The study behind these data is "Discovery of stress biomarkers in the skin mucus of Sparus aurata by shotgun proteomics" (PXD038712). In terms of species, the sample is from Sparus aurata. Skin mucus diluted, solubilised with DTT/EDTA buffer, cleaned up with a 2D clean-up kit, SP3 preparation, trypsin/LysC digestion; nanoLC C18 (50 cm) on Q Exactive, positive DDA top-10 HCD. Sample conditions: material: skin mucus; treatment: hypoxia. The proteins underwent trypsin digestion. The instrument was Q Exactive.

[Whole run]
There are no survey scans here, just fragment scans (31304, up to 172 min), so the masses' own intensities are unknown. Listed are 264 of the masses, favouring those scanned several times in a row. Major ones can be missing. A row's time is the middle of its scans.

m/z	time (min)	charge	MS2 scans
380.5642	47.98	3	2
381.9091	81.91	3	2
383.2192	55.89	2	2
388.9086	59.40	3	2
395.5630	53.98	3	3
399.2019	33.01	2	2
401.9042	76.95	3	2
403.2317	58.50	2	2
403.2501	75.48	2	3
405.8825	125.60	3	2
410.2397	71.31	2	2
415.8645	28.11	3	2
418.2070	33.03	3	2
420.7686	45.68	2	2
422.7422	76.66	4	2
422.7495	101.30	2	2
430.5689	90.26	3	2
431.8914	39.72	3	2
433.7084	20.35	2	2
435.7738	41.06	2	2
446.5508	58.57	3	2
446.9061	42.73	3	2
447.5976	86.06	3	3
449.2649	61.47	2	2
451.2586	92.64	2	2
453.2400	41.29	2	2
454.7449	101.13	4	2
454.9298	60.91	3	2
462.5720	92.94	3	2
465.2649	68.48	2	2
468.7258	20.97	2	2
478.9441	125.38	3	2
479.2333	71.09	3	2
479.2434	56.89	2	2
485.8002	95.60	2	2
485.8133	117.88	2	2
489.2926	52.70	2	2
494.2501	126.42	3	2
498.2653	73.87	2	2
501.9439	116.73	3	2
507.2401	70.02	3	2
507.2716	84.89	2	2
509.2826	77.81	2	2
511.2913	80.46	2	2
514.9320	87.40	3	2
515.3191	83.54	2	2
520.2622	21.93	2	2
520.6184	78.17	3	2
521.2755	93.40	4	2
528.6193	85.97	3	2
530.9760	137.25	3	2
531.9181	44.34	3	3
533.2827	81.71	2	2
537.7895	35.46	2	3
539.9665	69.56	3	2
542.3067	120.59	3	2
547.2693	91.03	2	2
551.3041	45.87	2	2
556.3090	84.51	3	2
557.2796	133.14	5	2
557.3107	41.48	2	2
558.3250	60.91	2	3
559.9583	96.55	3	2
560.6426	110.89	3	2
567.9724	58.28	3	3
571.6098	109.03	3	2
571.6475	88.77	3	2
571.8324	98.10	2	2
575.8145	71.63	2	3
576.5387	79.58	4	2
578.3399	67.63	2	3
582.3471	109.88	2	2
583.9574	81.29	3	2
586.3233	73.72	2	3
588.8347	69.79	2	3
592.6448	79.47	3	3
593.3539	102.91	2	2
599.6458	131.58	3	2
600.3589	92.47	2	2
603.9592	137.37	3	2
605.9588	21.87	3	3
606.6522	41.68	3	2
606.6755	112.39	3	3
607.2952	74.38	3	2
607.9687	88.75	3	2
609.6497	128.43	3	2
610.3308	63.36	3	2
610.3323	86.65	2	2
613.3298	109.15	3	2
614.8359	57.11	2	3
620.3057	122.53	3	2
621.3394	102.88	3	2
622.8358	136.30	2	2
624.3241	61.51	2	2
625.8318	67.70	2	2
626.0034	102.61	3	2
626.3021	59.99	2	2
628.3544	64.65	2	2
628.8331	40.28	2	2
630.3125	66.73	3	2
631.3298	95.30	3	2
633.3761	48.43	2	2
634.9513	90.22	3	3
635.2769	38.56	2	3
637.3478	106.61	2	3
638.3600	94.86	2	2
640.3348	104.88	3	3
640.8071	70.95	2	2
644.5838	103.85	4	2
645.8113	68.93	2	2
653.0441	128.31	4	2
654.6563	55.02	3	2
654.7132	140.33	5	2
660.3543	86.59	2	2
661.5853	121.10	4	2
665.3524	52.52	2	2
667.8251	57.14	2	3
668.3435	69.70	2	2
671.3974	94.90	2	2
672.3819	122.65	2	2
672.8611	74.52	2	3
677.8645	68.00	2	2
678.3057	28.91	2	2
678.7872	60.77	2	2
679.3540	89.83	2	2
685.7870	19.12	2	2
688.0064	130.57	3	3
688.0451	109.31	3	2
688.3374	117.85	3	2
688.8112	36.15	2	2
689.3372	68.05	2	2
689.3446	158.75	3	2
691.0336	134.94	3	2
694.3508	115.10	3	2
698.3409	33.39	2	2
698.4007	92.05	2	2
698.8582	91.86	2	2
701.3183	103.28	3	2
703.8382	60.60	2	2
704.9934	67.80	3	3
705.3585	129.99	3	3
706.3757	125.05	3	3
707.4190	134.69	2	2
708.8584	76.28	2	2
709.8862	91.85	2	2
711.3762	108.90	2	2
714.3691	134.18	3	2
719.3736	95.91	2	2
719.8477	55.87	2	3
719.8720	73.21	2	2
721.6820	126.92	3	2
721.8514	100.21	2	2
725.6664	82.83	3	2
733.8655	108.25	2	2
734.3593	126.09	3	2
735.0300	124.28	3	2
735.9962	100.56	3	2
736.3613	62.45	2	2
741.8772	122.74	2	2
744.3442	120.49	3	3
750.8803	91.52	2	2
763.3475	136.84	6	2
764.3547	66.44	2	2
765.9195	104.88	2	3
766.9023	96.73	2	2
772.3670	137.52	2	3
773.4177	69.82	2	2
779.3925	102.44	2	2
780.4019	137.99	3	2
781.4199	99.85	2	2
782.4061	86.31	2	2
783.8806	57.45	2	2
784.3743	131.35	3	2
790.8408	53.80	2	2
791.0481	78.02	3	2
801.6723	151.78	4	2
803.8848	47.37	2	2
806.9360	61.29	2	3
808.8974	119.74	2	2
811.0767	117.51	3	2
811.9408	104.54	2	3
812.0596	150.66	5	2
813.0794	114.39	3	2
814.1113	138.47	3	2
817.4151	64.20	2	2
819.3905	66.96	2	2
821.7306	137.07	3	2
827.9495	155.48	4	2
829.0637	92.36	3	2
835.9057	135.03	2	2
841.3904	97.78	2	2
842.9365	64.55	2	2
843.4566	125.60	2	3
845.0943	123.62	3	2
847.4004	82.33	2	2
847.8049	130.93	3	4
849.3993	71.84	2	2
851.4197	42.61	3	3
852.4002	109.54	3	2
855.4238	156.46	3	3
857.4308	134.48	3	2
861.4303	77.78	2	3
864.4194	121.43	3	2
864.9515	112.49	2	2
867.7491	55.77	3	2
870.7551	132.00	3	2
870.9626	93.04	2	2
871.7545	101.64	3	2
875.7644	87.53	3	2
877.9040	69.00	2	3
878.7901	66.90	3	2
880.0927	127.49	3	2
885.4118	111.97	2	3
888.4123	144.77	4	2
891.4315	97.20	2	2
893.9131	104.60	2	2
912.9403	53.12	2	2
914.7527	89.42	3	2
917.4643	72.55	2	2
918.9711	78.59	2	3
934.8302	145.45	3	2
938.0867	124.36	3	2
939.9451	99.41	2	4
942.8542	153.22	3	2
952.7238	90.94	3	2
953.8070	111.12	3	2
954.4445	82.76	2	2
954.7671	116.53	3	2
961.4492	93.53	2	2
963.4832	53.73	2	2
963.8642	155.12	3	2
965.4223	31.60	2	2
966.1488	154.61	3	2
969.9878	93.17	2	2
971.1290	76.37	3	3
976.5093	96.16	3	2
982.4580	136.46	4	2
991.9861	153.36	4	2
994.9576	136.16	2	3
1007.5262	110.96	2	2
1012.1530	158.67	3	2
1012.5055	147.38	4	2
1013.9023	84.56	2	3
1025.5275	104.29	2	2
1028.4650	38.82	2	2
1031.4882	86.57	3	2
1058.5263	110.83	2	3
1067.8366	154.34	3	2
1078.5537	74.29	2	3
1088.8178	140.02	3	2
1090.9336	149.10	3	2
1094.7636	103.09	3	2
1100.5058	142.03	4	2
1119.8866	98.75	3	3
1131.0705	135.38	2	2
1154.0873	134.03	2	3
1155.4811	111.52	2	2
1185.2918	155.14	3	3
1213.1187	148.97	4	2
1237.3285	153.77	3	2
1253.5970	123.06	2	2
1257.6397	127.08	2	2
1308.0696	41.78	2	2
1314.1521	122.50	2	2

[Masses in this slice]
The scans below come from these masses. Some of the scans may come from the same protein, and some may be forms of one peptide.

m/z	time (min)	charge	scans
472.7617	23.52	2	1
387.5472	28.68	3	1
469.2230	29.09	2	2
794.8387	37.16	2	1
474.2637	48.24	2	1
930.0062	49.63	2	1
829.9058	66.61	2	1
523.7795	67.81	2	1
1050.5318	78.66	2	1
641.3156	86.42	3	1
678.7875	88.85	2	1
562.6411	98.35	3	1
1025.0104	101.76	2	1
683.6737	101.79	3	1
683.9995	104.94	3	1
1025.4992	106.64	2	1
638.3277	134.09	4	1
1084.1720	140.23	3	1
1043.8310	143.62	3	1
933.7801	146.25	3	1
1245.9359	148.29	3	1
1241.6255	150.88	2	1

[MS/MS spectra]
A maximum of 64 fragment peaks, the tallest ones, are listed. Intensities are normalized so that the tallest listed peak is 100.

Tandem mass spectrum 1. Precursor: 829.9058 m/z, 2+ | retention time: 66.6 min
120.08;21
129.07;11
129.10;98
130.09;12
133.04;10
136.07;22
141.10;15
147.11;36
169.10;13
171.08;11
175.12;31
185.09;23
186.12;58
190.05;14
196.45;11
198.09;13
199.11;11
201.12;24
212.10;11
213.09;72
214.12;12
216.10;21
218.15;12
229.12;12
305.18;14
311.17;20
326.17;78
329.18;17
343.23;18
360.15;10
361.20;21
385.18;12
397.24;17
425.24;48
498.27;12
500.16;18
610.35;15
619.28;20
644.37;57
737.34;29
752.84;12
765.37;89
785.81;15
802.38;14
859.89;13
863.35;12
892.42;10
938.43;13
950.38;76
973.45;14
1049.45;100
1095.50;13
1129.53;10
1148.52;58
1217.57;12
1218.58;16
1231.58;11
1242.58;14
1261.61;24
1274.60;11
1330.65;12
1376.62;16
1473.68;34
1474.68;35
Likeliest peptide: GKPDLVVSEDEEWR
Conf.: 0.99
Source protein: acetyl-CoA C-acetyltransferase (ACAT1, A0A671W2S9)
Interpreted peaks:
* 1049.45 = y8
* 326.17 = internal-PDL
* 950.38 = y7
* 1148.52 = y9
* 186.12 = b2
* 425.24 = internal-PDLV
* 1474.68 = y12 13C
* 1473.68 = y12
* 175.12 = y1
* 737.34 = y12++
* 1261.61 = y10
* 361.20 = y2
* 619.28 = y4
* 1376.62 = y11
* 610.35 = b6
* 169.10 = b2-NH3
* 863.35 = y6

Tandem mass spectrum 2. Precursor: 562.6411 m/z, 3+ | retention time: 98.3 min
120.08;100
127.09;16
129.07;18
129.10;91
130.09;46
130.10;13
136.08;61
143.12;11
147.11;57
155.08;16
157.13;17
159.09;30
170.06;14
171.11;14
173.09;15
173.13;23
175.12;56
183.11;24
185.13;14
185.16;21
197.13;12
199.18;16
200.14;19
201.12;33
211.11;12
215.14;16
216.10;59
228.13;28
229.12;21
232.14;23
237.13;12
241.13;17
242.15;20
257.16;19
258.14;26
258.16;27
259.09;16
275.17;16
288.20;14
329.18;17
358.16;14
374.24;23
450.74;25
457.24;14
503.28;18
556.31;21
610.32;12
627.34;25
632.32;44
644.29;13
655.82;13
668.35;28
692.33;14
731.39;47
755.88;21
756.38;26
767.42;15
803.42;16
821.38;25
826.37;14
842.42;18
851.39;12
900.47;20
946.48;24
Likeliest peptide: TNIQVALSQVEEVQK
Conf.: 0.99
Source protein: Direct IAP-binding protein with low pI (LOC115566482, A0A671YJA3)
Interpreted peaks:
* 129.10 = y1-H2O
* 216.10 = b2
* 147.11 = y1
* 731.39 = y6
* 130.09 = y1-NH3
* 632.32 = y5
* 258.14 = y2-NH3
* 627.34 = b6
* 946.48 = y8
* 374.24 = y3
* 556.31 = b5
* 257.16 = y2-H2O
* 503.28 = y4
* 842.42 = y7-NH3
* 329.18 = b3
* 275.17 = y2
* 358.16 = internal-VEE
* 457.24 = b4
* 610.32 = b6-NH3

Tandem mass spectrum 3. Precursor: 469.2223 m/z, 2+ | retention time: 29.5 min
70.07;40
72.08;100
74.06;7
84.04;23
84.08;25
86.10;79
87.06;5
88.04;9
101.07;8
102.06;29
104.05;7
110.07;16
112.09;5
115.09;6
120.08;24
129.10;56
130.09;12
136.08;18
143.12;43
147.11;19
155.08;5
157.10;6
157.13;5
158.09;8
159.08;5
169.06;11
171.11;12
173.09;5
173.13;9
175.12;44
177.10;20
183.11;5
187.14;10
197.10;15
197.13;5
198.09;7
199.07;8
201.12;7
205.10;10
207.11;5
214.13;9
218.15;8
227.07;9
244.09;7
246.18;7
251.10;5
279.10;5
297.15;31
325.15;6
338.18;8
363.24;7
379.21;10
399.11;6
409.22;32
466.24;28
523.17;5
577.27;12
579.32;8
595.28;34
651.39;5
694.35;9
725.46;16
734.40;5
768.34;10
Likeliest peptide: EGGVESGFR
Conf.: 0.99
Source protein: Macrophage-capping protein (CAPG, A0A671VU84)
Interpreted peaks:
* 72.08 = immonium V
* 175.12 = y1
* 595.28 = y5
* 102.06 = a1
* 466.24 = y4
* 120.08 = immonium F
* 84.04 = immonium E-H2O
* 577.27 = y5-H2O
* 169.06 = b2-H2O
* 379.21 = y3
* 694.35 = y6
* 158.09 = y1-NH3
* 244.09 = b3
* 325.15 = b4-H2O
* 159.08 = a2
* 112.09 = immonium R-NH3

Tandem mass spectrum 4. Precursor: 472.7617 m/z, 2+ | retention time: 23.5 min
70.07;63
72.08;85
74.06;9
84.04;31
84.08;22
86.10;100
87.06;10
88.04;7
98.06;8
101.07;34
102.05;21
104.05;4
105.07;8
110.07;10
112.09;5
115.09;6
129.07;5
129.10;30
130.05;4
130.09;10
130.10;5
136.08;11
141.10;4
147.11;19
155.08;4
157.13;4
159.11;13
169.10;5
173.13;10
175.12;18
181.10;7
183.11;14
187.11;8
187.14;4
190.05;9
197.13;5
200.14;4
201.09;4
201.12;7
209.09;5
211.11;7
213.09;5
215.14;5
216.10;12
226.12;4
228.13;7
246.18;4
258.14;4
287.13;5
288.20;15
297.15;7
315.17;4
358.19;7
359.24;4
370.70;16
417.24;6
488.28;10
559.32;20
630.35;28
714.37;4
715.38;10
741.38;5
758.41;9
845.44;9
Likeliest peptide: VSQAAAELR
Conf.: 0.99
Source protein: Guanine nucleotide-binding protein subunit gamma (si:ch211-286b5.5, A0A671TKW1)
Interpreted peaks:
* 86.10 = immonium L/I
* 72.08 = immonium V
* 101.07 = immonium Q
* 84.04 = immonium E-H2O
* 630.35 = y6
* 102.05 = immonium E
* 559.32 = y5
* 175.12 = y1
* 370.70 = y7-H2O++
* 288.20 = y2
* 159.11 = a2
* 216.10 = internal-SQ
* 488.28 = y4
* 758.41 = y7
* 845.44 = y8
* 187.11 = b2
* 297.15 = b3-H2O
* 417.24 = y3
* 169.10 = b2-H2O
* 287.13 = internal-SQA
* 741.38 = y7-NH3
* 112.09 = immonium R-NH3
* 201.09 = internal-AE
* 315.17 = b3

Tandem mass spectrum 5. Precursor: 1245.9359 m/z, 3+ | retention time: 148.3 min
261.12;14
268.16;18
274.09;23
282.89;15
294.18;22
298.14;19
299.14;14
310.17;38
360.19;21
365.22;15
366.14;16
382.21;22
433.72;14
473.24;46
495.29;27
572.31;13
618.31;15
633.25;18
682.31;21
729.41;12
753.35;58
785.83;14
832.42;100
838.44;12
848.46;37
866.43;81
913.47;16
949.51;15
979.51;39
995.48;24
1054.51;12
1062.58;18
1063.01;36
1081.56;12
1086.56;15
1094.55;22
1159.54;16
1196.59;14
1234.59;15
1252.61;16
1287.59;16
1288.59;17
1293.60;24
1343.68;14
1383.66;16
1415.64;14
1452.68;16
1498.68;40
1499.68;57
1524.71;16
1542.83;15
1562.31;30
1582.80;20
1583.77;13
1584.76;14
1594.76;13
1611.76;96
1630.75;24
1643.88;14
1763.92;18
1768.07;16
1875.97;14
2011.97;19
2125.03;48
Likeliest peptide: HLDSSAAAIIDSAMDIPGLNLSQQEYYPYVYYK
Conf.: 0.99
Source protein: V-type proton ATPase subunit C (ATP6V1C1, A0A671V992)
Interpreted peaks:
* 832.42 = y6
* 1611.76 = b16
* 866.43 = b9
* 753.35 = b8
* 1499.68 = b15 13C
* 2125.03 = y17
* 473.24 = y3
* 1498.68 = b15
* 979.51 = b10
* 310.17 = y2
* 1063.01 = y17++
* 495.29 = internal-PGLNL
* 995.48 = y7
* 1630.75 = y12
* 382.21 = internal-PGLN
* 1094.55 = b11
* 360.19 = internal-PYV
* 682.31 = b7
* 268.16 = internal-IPG
* 1288.59 = y9 13C
* 1452.68 = b27++
* 1287.59 = y9
* 1383.66 = b14
* 1252.61 = b13
* 1234.59 = b13-H2O
* 433.72 = b9++
* 1415.64 = y10
* 261.12 = internal-YP
* 572.31 = y4
* 1583.77 = a16
* 838.44 = a9
* 1054.51 = y17-NH3++

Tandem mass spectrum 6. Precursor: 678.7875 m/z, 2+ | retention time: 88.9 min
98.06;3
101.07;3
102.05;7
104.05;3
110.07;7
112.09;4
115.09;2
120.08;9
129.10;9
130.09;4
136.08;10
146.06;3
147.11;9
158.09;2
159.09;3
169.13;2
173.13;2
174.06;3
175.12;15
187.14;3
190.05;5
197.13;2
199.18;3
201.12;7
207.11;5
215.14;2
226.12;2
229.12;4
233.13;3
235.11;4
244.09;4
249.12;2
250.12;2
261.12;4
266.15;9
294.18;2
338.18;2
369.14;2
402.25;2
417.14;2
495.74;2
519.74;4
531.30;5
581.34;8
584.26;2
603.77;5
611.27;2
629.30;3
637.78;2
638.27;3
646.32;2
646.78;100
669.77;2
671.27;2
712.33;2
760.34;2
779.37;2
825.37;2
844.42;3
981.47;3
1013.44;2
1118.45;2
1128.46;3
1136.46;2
Likeliest peptide: VEDGMWEESFK
Conf.: 0.90
Source protein: Neutral alpha-glucosidase AB (GANAB, A0A671WPC5)
Interpreted peaks:
* 129.10 = y1-H2O
* 120.08 = immonium F
* 147.11 = y1
* 201.12 = a2
* 102.05 = immonium E
* 130.09 = y1-NH3
* 229.12 = b2
* 104.05 = immonium M
* 159.09 = immonium W
* 1128.46 = y9
* 825.37 = y6
* 294.18 = y2
* 1013.44 = y8

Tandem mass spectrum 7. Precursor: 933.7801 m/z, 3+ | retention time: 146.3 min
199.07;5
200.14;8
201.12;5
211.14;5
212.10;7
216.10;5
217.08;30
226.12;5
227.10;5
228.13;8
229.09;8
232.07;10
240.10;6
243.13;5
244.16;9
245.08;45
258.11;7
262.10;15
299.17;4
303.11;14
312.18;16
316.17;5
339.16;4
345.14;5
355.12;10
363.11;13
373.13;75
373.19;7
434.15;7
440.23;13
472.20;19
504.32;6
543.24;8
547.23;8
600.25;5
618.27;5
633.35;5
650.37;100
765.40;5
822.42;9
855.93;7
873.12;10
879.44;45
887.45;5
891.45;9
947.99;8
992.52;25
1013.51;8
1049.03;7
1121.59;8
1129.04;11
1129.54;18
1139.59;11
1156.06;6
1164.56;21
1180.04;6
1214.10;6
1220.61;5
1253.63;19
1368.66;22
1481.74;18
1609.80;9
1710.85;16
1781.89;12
Likeliest peptide: DEQVAC[Carbamidomethyl]AMLATQLDNFLGGDPIQHR
Conf.: 0.99
Source protein: Macrophage-capping protein (CAPG, A0A671VU84)
Interpreted peaks:
* 650.37 = y5
* 373.13 = b3
* 245.08 = b2
* 879.44 = y8
* 217.08 = a2
* 992.52 = y9
* 1368.66 = y12
* 1164.56 = y21++
* 472.20 = b4
* 1253.63 = y11
* 1481.74 = y13
* 1129.54 = y20++ 13C
* 1710.85 = y15
* 312.18 = y2
* 303.11 = internal-AC[Carbamidomethyl]A
* 440.23 = y3
* 363.11 = internal-C[Carbamidomethyl]AM
* 1781.89 = y16
* 1139.59 = y10
* 1129.04 = y20++
* 355.12 = b3-H2O
* 232.07 = internal-AC[Carbamidomethyl]
* 822.42 = y7
* 1609.80 = y14
* 891.45 = y16++
* 1013.51 = y18++
* 200.14 = internal-QV-CO
* 228.13 = internal-QV
* 543.24 = b5
* 947.99 = y17++
* 855.93 = y15++
* 258.11 = internal-EQ
* 434.15 = internal-AC[Carbamidomethyl]AM
* 1049.03 = y19++
* 1156.06 = y21-NH3++
* 240.10 = internal-EQ-H2O
* 1214.10 = y22++
* 211.14 = internal-PI
* 633.35 = y5-NH3
* 316.17 = internal-AML
* 345.14 = a3
* 765.40 = y6
* 299.17 = internal-QVA

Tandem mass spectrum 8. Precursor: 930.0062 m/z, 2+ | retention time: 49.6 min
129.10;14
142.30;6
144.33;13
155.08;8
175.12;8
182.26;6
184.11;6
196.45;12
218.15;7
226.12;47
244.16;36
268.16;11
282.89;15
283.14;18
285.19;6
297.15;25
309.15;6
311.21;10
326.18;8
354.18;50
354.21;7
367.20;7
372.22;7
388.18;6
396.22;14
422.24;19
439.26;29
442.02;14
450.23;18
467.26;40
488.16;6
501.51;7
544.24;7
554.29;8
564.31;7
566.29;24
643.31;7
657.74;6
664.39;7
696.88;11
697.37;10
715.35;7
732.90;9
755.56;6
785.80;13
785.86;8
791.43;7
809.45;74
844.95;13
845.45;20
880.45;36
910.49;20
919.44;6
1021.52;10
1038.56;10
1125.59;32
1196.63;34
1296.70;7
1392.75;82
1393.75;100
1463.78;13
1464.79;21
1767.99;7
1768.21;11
Likeliest peptide: IGPQAPVASQTPPTAAQPK
Conf.: 0.99
Source protein: Zinc finger protein 346 (ZNF346, A0A671XG34)
Interpreted peaks:
* 1393.75 = y14 13C
* 1392.75 = y14
* 809.45 = y8
* 354.18 = internal-GPQA
* 226.12 = internal-PQ
* 467.26 = b5
* 244.16 = y2
* 1196.63 = y12
* 1125.59 = y11
* 439.26 = a5
* 297.15 = internal-PQA
* 566.29 = internal-PPTAAQ
* 1464.79 = y15 13C
* 910.49 = y9
* 845.45 = y17++ 13C
* 283.14 = internal-GPQ
* 450.23 = b5-NH3
* 129.10 = y1-H2O
* 396.22 = b4
* 844.95 = y17++
* 1463.78 = y15
* 268.16 = b3
* 696.88 = y14++
* 1038.56 = y10
* 1021.52 = y10-NH3
* 554.29 = y11-H2O++
* 155.08 = internal-GP
* 564.31 = b6
* 372.22 = y3
* 367.20 = internal-PPTA
* 354.21 = y3-H2O
* 388.18 = internal-ASQT

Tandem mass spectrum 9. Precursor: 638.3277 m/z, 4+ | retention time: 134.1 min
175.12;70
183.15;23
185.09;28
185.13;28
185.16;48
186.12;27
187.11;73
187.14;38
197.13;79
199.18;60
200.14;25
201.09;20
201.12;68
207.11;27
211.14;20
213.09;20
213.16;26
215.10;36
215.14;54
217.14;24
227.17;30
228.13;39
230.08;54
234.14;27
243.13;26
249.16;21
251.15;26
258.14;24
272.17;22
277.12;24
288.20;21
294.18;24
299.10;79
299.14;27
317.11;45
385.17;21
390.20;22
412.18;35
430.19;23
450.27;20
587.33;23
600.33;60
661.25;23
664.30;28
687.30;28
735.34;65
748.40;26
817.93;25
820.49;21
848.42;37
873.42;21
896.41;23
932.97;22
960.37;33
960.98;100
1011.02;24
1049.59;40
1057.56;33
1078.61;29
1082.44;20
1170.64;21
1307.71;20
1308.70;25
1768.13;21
Likeliest peptide: TVGLQTQTNGYFPHAVMGWLTTK
Conf.: 0.40
Close rivals: ITLTC[Carbamidomethyl]GRDGGLQNMEVIGM[Oxidation]VTLR (prob. 0.10)
Source protein: 3-ketoacyl-CoA reductase (HSD17B12, A0A671XZP5), if the peptide is right
Interpreted peaks for the first candidate:
* 201.12 = b2
* 600.33 = b6
* 258.14 = b3

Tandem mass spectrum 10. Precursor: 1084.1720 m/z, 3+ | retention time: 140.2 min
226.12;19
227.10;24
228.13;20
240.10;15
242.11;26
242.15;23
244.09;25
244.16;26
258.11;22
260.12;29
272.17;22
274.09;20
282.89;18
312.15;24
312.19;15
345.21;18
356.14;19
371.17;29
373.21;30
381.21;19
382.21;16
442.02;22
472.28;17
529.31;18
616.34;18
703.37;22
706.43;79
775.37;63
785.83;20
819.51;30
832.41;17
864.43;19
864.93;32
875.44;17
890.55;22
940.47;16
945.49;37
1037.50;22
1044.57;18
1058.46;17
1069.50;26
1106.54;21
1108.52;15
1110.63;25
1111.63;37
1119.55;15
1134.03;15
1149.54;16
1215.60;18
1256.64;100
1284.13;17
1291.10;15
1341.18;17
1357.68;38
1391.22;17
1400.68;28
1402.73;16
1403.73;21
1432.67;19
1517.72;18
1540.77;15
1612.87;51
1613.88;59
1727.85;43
Likeliest peptide: ENSWLQGGAC[Carbamidomethyl]MSTTPLC[Carbamidomethyl]TPDVLESSGPTVR
Conf.: 0.90
Source protein: Ribosomal protein S6 kinase (RPS6KA4, A0A671U4D1)
Interpreted peaks:
* 1256.64 = y12
* 1727.85 = y16
* 1357.68 = y13
* 945.49 = y9
* 864.93 = y16++ 13C
* 371.17 = internal-PLC[Carbamidomethyl]
* 242.11 = internal-SGP
* 244.09 = b2
* 312.15 = internal-PDV
* 703.37 = y7
* 228.13 = y4-NH3++
* 864.43 = y16++
* 616.34 = y6
* 1517.72 = y14
* 1044.57 = y10
* 529.31 = y5
* 832.41 = y8
* 312.19 = internal-TPL

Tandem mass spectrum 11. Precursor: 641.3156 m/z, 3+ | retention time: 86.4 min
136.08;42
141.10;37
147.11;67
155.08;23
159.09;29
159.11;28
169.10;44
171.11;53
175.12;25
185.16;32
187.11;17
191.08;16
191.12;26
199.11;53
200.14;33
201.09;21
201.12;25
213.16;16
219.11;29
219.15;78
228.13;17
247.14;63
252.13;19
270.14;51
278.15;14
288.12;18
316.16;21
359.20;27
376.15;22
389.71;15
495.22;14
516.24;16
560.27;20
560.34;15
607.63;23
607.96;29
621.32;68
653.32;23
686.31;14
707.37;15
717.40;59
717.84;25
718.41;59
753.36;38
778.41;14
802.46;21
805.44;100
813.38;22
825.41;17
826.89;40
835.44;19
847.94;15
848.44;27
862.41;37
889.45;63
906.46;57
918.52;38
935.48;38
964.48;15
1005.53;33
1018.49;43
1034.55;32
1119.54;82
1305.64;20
Likeliest peptide: TPAFAESVTEGDVRWEK
Conf.: 0.99
Source protein: Dihydrolipoyllysine-residue succinyltransferase component of 2-oxoglutarate dehydrogenase complex, mitochondrial (DLST, A0A671U1B9)
Interpreted peaks:
* 1119.54 = y9
* 147.11 = y1
* 889.45 = y7
* 717.40 = y5
* 199.11 = b2
* 171.11 = a2
* 270.14 = b3
* 1018.49 = y8
* 826.89 = y14++
* 753.36 = y13++
* 862.41 = y15++
* 159.09 = immonium W
* 607.96 = y16+++ 13C
* 359.20 = y5++
* 717.84 = y12++
* 607.63 = y16+++
* 653.32 = y11++
* 316.16 = internal-PAF
* 1305.64 = y11
* 560.27 = y9++
* 252.13 = b3-H2O
* 288.12 = internal-AES
* 516.24 = internal-PAFAE
* 686.31 = b7-H2O

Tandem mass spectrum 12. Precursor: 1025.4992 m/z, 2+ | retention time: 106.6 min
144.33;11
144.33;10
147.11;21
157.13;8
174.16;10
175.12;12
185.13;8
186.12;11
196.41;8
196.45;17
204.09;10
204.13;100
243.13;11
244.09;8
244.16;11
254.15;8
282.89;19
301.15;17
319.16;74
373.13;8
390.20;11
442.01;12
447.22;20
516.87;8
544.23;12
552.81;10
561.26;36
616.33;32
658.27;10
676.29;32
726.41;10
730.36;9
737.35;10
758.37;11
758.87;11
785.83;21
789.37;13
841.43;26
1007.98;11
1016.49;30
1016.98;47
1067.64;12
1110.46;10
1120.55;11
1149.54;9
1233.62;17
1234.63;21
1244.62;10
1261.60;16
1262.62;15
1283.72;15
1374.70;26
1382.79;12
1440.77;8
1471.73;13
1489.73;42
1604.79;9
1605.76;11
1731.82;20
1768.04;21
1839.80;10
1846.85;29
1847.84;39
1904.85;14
Likeliest peptide: ELLVRDDC[Carbamidomethyl]FILDNGAN[Deamidated]GK
Conf.: 0.99
Source protein: Macrophage-capping protein (CAPG, A0A671VU84)
Interpreted peaks:
* 204.13 = y2
* 319.16 = y3
* 1016.98 = precursor-NH3++
* 1489.73 = b12
* 1847.84 = b16 13C
* 561.26 = y6
* 676.29 = y7
* 1016.49 = precursor-H2O++
* 1846.85 = b16
* 841.43 = b7
* 1374.70 = b11
* 147.11 = y1
* 447.22 = y5
* 1731.82 = b15
* 301.15 = y3-H2O
* 789.37 = y8
* 544.23 = y6-NH3
* 243.13 = b2
* 186.12 = y2-H2O
* 390.20 = y4
* 658.27 = y7-H2O
* 726.41 = b6
* 244.09 = internal-GAN[Deamidated]

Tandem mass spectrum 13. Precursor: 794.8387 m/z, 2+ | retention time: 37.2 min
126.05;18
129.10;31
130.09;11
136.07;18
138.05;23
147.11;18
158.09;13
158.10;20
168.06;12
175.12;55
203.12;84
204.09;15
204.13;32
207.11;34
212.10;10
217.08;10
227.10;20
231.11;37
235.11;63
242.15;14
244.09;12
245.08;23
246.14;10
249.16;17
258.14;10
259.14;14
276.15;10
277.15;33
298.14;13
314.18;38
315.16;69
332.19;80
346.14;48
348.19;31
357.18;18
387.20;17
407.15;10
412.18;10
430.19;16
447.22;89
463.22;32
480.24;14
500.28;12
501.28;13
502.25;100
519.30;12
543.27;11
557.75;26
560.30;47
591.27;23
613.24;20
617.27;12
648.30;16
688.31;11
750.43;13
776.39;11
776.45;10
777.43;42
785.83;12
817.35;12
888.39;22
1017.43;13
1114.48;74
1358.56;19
Likeliest peptide: MVDEPEAEADPEEK
Conf.: 0.99
Source protein: Protein O-GlcNAcase (OGA, A0A671YEH8)
Interpreted peaks:
* 502.25 = y4
* 203.12 = a2
* 1114.48 = y10
* 346.14 = b3
* 231.11 = b2
* 129.10 = y1-H2O
* 557.75 = y10++
* 888.39 = y8
* 613.24 = internal-PEAEAD
* 1358.56 = y12
* 147.11 = y1
* 298.14 = internal-PEA
* 1017.43 = y9
* 785.83 = precursor-H2O++
* 617.27 = y5
* 817.35 = y7
* 130.09 = y1-NH3
* 688.31 = y6
* 276.15 = y2
* 258.14 = y2-H2O

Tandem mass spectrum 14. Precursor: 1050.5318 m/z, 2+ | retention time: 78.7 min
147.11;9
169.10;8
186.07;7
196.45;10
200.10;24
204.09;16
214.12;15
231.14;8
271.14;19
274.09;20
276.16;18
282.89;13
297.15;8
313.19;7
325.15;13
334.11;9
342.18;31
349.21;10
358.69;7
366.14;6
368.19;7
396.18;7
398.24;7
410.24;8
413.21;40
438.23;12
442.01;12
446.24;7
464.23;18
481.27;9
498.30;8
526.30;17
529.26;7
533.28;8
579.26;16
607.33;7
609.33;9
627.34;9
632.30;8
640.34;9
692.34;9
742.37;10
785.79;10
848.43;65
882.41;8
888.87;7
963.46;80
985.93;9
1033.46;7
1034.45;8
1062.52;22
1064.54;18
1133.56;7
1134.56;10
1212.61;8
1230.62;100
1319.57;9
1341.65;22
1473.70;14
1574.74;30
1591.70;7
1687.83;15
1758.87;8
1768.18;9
Likeliest peptide: AAAQALTDQPAVN[Deamidated]GVIDDTTK
Conf.: 0.99
Source protein: a variant or close relative of Dihydrolipoyllysine-residue succinyltransferase component of 2-oxoglutarate dehydrogenase complex, mitochondrial (DLST, A0A671U1B9)
Interpreted peaks:
* 1230.62 = y12
* 963.46 = y9
* 848.43 = y8
* 413.21 = b5
* 342.18 = b4
* 1574.74 = y15
* 200.10 = internal-AQ
* 1062.52 = y10
* 1341.65 = y13-NH3
* 271.14 = internal-AAQ
* 464.23 = y4
* 526.30 = b6
* 579.26 = y5
* 214.12 = b3
* 1687.83 = y16
* 1473.70 = y14
* 325.15 = b4-NH3
* 349.21 = y3
* 742.37 = b8
* 692.34 = y6
* 627.34 = b7
* 147.11 = y1
* 609.33 = b7-H2O
* 1758.87 = y17
* 297.15 = internal-QPA
* 1212.61 = y12-H2O
* 498.30 = a6
* 169.10 = internal-PA
* 313.19 = internal-QAL
* 396.18 = b5-NH3
* 1133.56 = y11

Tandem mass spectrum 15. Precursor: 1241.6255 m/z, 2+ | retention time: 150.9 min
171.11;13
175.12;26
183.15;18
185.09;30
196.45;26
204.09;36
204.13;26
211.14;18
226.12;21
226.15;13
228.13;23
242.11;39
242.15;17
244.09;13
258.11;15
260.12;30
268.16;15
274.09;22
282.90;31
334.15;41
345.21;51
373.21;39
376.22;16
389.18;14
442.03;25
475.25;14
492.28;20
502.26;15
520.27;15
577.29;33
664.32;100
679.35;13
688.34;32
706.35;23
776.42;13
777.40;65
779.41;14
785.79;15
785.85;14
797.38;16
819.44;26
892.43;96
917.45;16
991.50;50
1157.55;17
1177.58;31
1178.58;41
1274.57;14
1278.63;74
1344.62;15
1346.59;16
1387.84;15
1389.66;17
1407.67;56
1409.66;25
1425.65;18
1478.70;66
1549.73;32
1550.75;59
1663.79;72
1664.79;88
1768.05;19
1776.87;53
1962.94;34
Likeliest peptide: TTGIFWLNAAETWVDISSNTAGK
Conf.: 0.90
Source protein: Neutral alpha-glucosidase AB (GANAB, A0A671WPC5)
Interpreted peaks:
* 664.32 = y7
* 892.43 = y9
* 1664.79 = y16 13C
* 1278.63 = y12
* 1663.79 = y16
* 1478.70 = y14
* 777.40 = y8
* 1550.75 = y15 13C
* 1407.67 = y13
* 1776.87 = y17
* 345.21 = a4
* 991.50 = y10
* 334.15 = internal-FW
* 1178.58 = y11 13C
* 373.21 = b4
* 242.11 = b3-H2O
* 1962.94 = y18
* 577.29 = y6
* 1549.73 = y15
* 688.34 = b6-H2O
* 1177.58 = y11
* 185.09 = b2-H2O
* 260.12 = b3
* 204.13 = y2
* 819.44 = b7
* 228.13 = internal-LN
* 706.35 = b6
* 492.28 = a5
* 1389.66 = y13-H2O
* 376.22 = y4
* 520.27 = b5
* 502.26 = b5-H2O
* 171.11 = internal-GI

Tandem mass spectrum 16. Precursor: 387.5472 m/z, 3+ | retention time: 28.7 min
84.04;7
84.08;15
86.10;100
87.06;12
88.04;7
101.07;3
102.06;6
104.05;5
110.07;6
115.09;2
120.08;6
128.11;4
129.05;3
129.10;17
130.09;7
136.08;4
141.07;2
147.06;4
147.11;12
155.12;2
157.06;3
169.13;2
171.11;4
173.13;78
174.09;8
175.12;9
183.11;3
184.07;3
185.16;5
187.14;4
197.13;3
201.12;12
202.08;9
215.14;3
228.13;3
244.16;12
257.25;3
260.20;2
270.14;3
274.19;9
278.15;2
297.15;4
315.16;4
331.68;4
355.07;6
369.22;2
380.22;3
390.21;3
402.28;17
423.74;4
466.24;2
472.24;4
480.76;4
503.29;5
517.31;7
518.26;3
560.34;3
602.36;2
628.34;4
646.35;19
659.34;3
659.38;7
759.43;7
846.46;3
Likeliest peptide: SLNSIEDVRK
Conf.: 0.99
Source protein: inorganic diphosphatase (PPA2, A0A671X0U5)
Interpreted peaks:
* 86.10 = immonium L/I
* 173.13 = a2
* 646.35 = y5
* 129.10 = y1-H2O
* 402.28 = y3
* 84.08 = immonium K-NH3
* 87.06 = immonium N
* 201.12 = b2
* 147.11 = y1
* 202.08 = internal-NS
* 174.09 = internal-NS-CO
* 84.04 = immonium E-H2O
* 130.09 = y1-NH3
* 517.31 = y4
* 88.04 = immonium D
* 759.43 = y6
* 102.06 = immonium E
* 315.16 = b3
* 480.76 = y8++
* 297.15 = b3-H2O
* 472.24 = y8-NH3++
* 628.34 = y5-H2O
* 423.74 = y7++
* 380.22 = y6++
* 228.13 = internal-LN
* 183.11 = b2-H2O
* 184.07 = internal-NS-H2O
* 846.46 = y7

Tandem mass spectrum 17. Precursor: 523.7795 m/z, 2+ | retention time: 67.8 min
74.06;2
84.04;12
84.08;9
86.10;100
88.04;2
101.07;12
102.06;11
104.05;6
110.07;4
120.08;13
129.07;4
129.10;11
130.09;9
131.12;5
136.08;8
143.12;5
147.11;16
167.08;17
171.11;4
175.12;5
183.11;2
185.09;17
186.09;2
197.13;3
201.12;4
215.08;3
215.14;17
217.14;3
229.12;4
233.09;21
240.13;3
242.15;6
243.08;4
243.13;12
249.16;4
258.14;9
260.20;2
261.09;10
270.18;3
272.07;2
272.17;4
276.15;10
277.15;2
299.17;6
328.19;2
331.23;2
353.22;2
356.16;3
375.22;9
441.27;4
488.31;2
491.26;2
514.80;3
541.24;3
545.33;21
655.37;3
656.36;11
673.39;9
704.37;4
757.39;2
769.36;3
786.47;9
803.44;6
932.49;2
Likeliest peptide: EMLQGLVEK
Conf.: 0.99
Source protein: Neutral alpha-glucosidase AB (GANAB, A0A671WPC5)
Interpreted peaks:
* 86.10 = immonium L/I
* 545.33 = y5
* 233.09 = a2
* 147.11 = y1
* 101.07 = immonium Q
* 84.04 = immonium E-H2O
* 656.36 = y6-NH3
* 102.06 = a1
* 129.10 = y1-H2O
* 261.09 = b2
* 276.15 = y2
* 786.47 = y7
* 84.08 = immonium K-NH3
* 673.39 = y6
* 258.14 = y2-H2O
* 375.22 = y3
* 130.09 = y1-NH3
* 299.17 = internal-LQG
* 242.15 = internal-LQ
* 104.05 = immonium M
* 143.12 = internal-GL-CO
* 201.12 = internal-VE-CO
* 243.08 = b2-H2O
* 171.11 = internal-GL
* 229.12 = internal-VE
* 356.16 = b3-H2O
* 541.24 = b5-H2O
* 270.18 = internal-GLV
* 655.37 = y6-H2O
* 328.19 = y6-H2O++
* 488.31 = y4
* 186.09 = internal-QG

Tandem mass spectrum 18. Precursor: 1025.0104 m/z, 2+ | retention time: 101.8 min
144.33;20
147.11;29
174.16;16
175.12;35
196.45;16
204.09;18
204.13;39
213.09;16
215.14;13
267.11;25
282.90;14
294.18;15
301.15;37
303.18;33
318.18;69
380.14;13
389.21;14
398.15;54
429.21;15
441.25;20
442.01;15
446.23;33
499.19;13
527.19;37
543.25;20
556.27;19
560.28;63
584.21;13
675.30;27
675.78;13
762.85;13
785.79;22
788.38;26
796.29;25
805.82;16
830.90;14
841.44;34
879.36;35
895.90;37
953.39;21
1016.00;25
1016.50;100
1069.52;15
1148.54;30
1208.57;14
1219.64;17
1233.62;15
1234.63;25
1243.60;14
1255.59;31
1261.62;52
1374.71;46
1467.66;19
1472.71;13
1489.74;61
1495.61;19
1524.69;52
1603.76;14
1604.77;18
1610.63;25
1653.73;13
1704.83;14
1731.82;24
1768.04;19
Compared with scan 12, the neutral mass is about 0.98 Da lighter. Shared peaks include scan 12's b7, b11, b12, b15, y1 and y2. Moved by the same mass: that scan's y3 to 318.18, y4 to 389.21, y5 to 446.23, y6 to 560.28, y7 to 675.30.
Likeliest peptide: ELLVRDDC[Carbamidomethyl]FILDNGANGK
Conf.: 0.99
Source protein: Macrophage-capping protein (CAPG, A0A671VU84)
Interpreted peaks:
* 318.18 = y3
* 560.28 = y6
* 1489.74 = b12
* 1261.62 = b10
* 1374.71 = b11
* 204.13 = y2
* 301.15 = y3-NH3
* 841.44 = b7
* 446.23 = y5
* 1148.54 = b9
* 147.11 = y1
* 675.30 = y7
* 788.38 = y8
* 1016.00 = precursor-H2O++
* 1731.82 = b15
* 543.25 = y6-NH3
* 1604.77 = b13 13C
* 429.21 = y5-NH3
* 1233.62 = a10
* 1603.76 = b13
* 830.90 = b14++
* 1243.60 = b10-H2O
* 389.21 = y4
* 1208.57 = y11
* 215.14 = a2
* 1472.71 = b12-NH3

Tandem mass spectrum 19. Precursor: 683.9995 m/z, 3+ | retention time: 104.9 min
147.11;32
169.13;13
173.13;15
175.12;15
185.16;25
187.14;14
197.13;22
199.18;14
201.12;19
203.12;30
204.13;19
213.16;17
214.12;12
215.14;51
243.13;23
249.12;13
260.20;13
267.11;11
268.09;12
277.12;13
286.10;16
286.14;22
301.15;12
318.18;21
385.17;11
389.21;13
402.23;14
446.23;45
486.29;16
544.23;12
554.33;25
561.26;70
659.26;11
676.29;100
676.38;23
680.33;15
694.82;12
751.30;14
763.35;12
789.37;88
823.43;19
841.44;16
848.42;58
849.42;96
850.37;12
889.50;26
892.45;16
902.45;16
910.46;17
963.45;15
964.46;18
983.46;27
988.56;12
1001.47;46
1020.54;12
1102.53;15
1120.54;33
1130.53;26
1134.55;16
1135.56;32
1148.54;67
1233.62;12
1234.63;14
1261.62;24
The same neutral mass as scan 12, in a different charge state, but 2 min earlier. A modification may sit on another residue here, which would move the fragments between the two sites. Recurring here: that scan's b2, b7, y1, y2, y6, y7 and y8.
Likeliest peptide: ELLVRDDC[Carbamidomethyl]FILDN[Deamidated]GANGK
Conf.: 0.98
Source protein: Macrophage-capping protein (CAPG, A0A671VU84)
Interpreted peaks:
* 676.29 = y7
* 789.37 = y8
* 561.26 = y6
* 1148.54 = b9
* 215.14 = a2
* 1001.47 = b8
* 446.23 = y5
* 1120.54 = a9
* 147.11 = y1
* 983.46 = b8-H2O
* 1130.53 = b9-H2O
* 185.16 = internal-LV-CO
* 1261.62 = b10
* 243.13 = b2
* 318.18 = y3
* 204.13 = y2
* 823.43 = b7-H2O
* 213.16 = internal-LV
* 902.45 = y9
* 841.44 = b7
* 1234.63 = a10 13C
* 389.21 = y4
* 1233.62 = a10
* 544.23 = y6-NH3
* 301.15 = y3-NH3
* 659.26 = y7-NH3

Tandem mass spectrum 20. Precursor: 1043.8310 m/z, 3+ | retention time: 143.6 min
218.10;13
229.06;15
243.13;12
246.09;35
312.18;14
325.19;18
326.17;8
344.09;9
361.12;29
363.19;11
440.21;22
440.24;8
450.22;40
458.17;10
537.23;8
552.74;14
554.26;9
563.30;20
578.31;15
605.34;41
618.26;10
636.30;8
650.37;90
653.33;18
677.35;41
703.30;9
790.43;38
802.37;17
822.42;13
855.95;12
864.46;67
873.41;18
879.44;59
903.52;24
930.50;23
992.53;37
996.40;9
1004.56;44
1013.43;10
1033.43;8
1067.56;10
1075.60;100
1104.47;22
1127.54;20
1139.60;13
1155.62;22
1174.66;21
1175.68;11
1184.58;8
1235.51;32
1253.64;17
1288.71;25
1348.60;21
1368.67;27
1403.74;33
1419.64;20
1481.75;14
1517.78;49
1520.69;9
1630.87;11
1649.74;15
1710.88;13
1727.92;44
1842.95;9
Against scan 7, the neutral mass is about 330.15 Da heavier. The peaks in common include scan 7's y5, y7, y8, y9, y10, y11, y12 and y13. Shifted by that mass: scan 7's b3 to 703.30 (b6 here), b4 to 802.37 (b7 here), b5 to 873.41 (b8 here).
Likeliest peptide: SSRDEQVAC[Carbamidomethyl]AMLATQLDNFLGGDPIQHR
Conf.: 0.99
Source protein: Macrophage-capping protein (CAPG, A0A671VU84)
Interpreted peaks:
* 650.37 = y5
* 879.44 = y8
* 992.53 = y9
* 1235.51 = b11
* 1368.67 = y12
* 1104.47 = b10
* 1348.60 = b12
* 1419.64 = b13
* 873.41 = b8
* 1253.64 = y11
* 802.37 = b7
* 552.74 = b10++
* 312.18 = y2
* 1481.75 = y13
* 1139.60 = y10
* 822.42 = y7
* 618.26 = b11++
* 1520.69 = b14
* 703.30 = b6
* 1033.43 = b9
* 326.17 = internal-DPI
* 440.24 = y3

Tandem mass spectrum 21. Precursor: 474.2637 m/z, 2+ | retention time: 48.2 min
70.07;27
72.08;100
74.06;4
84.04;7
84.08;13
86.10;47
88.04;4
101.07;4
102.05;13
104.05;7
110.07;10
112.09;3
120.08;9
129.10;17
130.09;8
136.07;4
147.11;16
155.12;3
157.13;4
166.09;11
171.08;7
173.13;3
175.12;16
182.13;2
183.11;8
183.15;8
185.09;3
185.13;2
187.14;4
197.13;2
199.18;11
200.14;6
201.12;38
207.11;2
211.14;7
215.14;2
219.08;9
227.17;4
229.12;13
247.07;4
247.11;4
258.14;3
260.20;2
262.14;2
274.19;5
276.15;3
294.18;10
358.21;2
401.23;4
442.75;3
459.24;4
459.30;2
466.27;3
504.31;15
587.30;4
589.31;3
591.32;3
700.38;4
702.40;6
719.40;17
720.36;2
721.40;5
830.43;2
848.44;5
Likeliest peptide: VEGGTPLFK
Conf.: 0.99
Source protein: Dihydrolipoyllysine-residue succinyltransferase component of 2-oxoglutarate dehydrogenase complex, mitochondrial (DLST, A0A671U1B9)
Interpreted peaks:
* 72.08 = immonium V
* 86.10 = immonium L/I
* 201.12 = a2
* 70.07 = immonium P
* 129.10 = y1-H2O
* 719.40 = y7
* 147.11 = y1
* 504.31 = y4
* 229.12 = b2
* 84.08 = immonium K-NH3
* 102.05 = immonium E
* 294.18 = y2
* 120.08 = immonium F
* 130.09 = y1-NH3
* 183.15 = internal-PL-CO
* 84.04 = immonium E-H2O
* 211.14 = internal-PL
* 848.44 = y8
* 74.06 = immonium T
* 258.14 = a3
* 358.21 = internal-PLF
* 830.43 = y8-H2O

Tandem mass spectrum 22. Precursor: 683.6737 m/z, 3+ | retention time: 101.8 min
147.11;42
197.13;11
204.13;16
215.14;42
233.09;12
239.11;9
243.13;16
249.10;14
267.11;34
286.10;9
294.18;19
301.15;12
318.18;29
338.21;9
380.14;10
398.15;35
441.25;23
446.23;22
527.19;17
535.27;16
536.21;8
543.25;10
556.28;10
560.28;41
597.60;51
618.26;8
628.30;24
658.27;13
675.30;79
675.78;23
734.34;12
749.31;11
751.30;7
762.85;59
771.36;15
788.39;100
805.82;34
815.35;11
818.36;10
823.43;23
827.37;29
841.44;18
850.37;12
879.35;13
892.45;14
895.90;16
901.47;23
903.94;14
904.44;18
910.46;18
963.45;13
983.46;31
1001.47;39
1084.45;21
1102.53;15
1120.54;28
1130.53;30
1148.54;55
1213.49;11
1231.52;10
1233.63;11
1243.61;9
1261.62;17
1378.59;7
Same neutral mass as scan 18, at another charge and at about the same time. Recurring here: that scan's b10, y1, y2, y3, y5, y6, y7 and y8.
Likeliest peptide: ELLVRDDC[Carbamidomethyl]FILDNGANGK
Conf.: 0.99
Source protein: Macrophage-capping protein (CAPG, A0A671VU84)
Interpreted peaks:
* 788.39 = y8
* 675.30 = y7
* 1148.54 = b9
* 147.11 = y1
* 215.14 = a2
* 560.28 = y6
* 1001.47 = b8
* 983.46 = b8-H2O
* 1130.53 = b9-H2O
* 318.18 = y3
* 1120.54 = a9
* 901.47 = y9
* 823.43 = b7-H2O
* 446.23 = y5
* 904.44 = y16++ 13C
* 841.44 = b7
* 1261.62 = b10
* 243.13 = b2
* 204.13 = y2
* 771.36 = y8-NH3
* 903.94 = y16++
* 658.27 = y7-NH3
* 301.15 = y3-NH3
* 1233.63 = a10
* 543.25 = y6-NH3
* 1243.61 = b10-H2O
* 338.21 = b3-H2O

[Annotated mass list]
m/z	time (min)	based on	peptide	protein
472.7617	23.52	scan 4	VSQAAAELR	si:ch211-286b5.5
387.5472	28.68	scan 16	SLNSIEDVRK	PPA2
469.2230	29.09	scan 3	EGGVESGFR	CAPG
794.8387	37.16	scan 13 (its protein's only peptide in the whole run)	MVDEPEAEADPEEK	OGA (rests on one peptide)
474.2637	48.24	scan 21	VEGGTPLFK	DLST
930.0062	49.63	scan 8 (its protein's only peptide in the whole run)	IGPQAPVASQTPPTAAQPK	ZNF346 (rests on one peptide)
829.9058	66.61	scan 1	GKPDLVVSEDEEWR	ACAT1
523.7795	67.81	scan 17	EMLQGLVEK	GANAB
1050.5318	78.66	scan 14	AAAQALTDQPAVN[Deamidated]GVIDDTTK	a variant or close relative of DLST
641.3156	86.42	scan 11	TPAFAESVTEGDVRWEK	DLST
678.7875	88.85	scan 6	VEDGMWEESFK	GANAB
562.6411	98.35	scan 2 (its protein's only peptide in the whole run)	TNIQVALSQVEEVQK	Direct IAP-binding protein with low pI (A0A671YJA3) (rests on one peptide)
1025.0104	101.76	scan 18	ELLVRDDC[Carbamidomethyl]FILDNGANGK	CAPG
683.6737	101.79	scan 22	ELLVRDDC[Carbamidomethyl]FILDNGANGK	CAPG
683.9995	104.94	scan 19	ELLVRDDC[Carbamidomethyl]FILDN[Deamidated]GANGK	CAPG
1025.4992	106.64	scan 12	ELLVRDDC[Carbamidomethyl]FILDNGAN[Deamidated]GK	CAPG
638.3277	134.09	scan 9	TVGLQTQTNGYFPHAVMGWLTTK (only a guess)	HSD17B12, if the peptide is right
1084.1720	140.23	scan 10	ENSWLQGGAC[Carbamidomethyl]MSTTPLC[Carbamidomethyl]TPDVLESSGPTVR	RPS6KA4
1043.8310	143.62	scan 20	SSRDEQVAC[Carbamidomethyl]AMLATQLDNFLGGDPIQHR	CAPG
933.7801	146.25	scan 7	DEQVAC[Carbamidomethyl]AMLATQLDNFLGGDPIQHR	CAPG
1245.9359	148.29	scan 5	HLDSSAAAIIDSAMDIPGLNLSQQEYYPYVYYK	ATP6V1C1
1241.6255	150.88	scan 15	TTGIFWLNAAETWVDISSNTAGK	GANAB

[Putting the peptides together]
- Scans 3, 7, 12, 18, 19, 20 and 22: 4 peptides of Macrophage-capping protein (CAPG, A0A671VU84). These scans cover residues 85-112, 134-142 and 287-304 of its 361 residues.
- Scans 6, 15 and 17: 3 peptides of Neutral alpha-glucosidase AB (GANAB, A0A671WPC5). These scans cover residues 230-240, 319-341 and 460-468 of its 951 residues.
- Scans 11, 14 and 21: 3 peptides of Dihydrolipoyllysine-residue succinyltransferase component of 2-oxoglutarate dehydrogenase complex, mitochondrial (DLST, A0A671U1B9) or of its close relatives.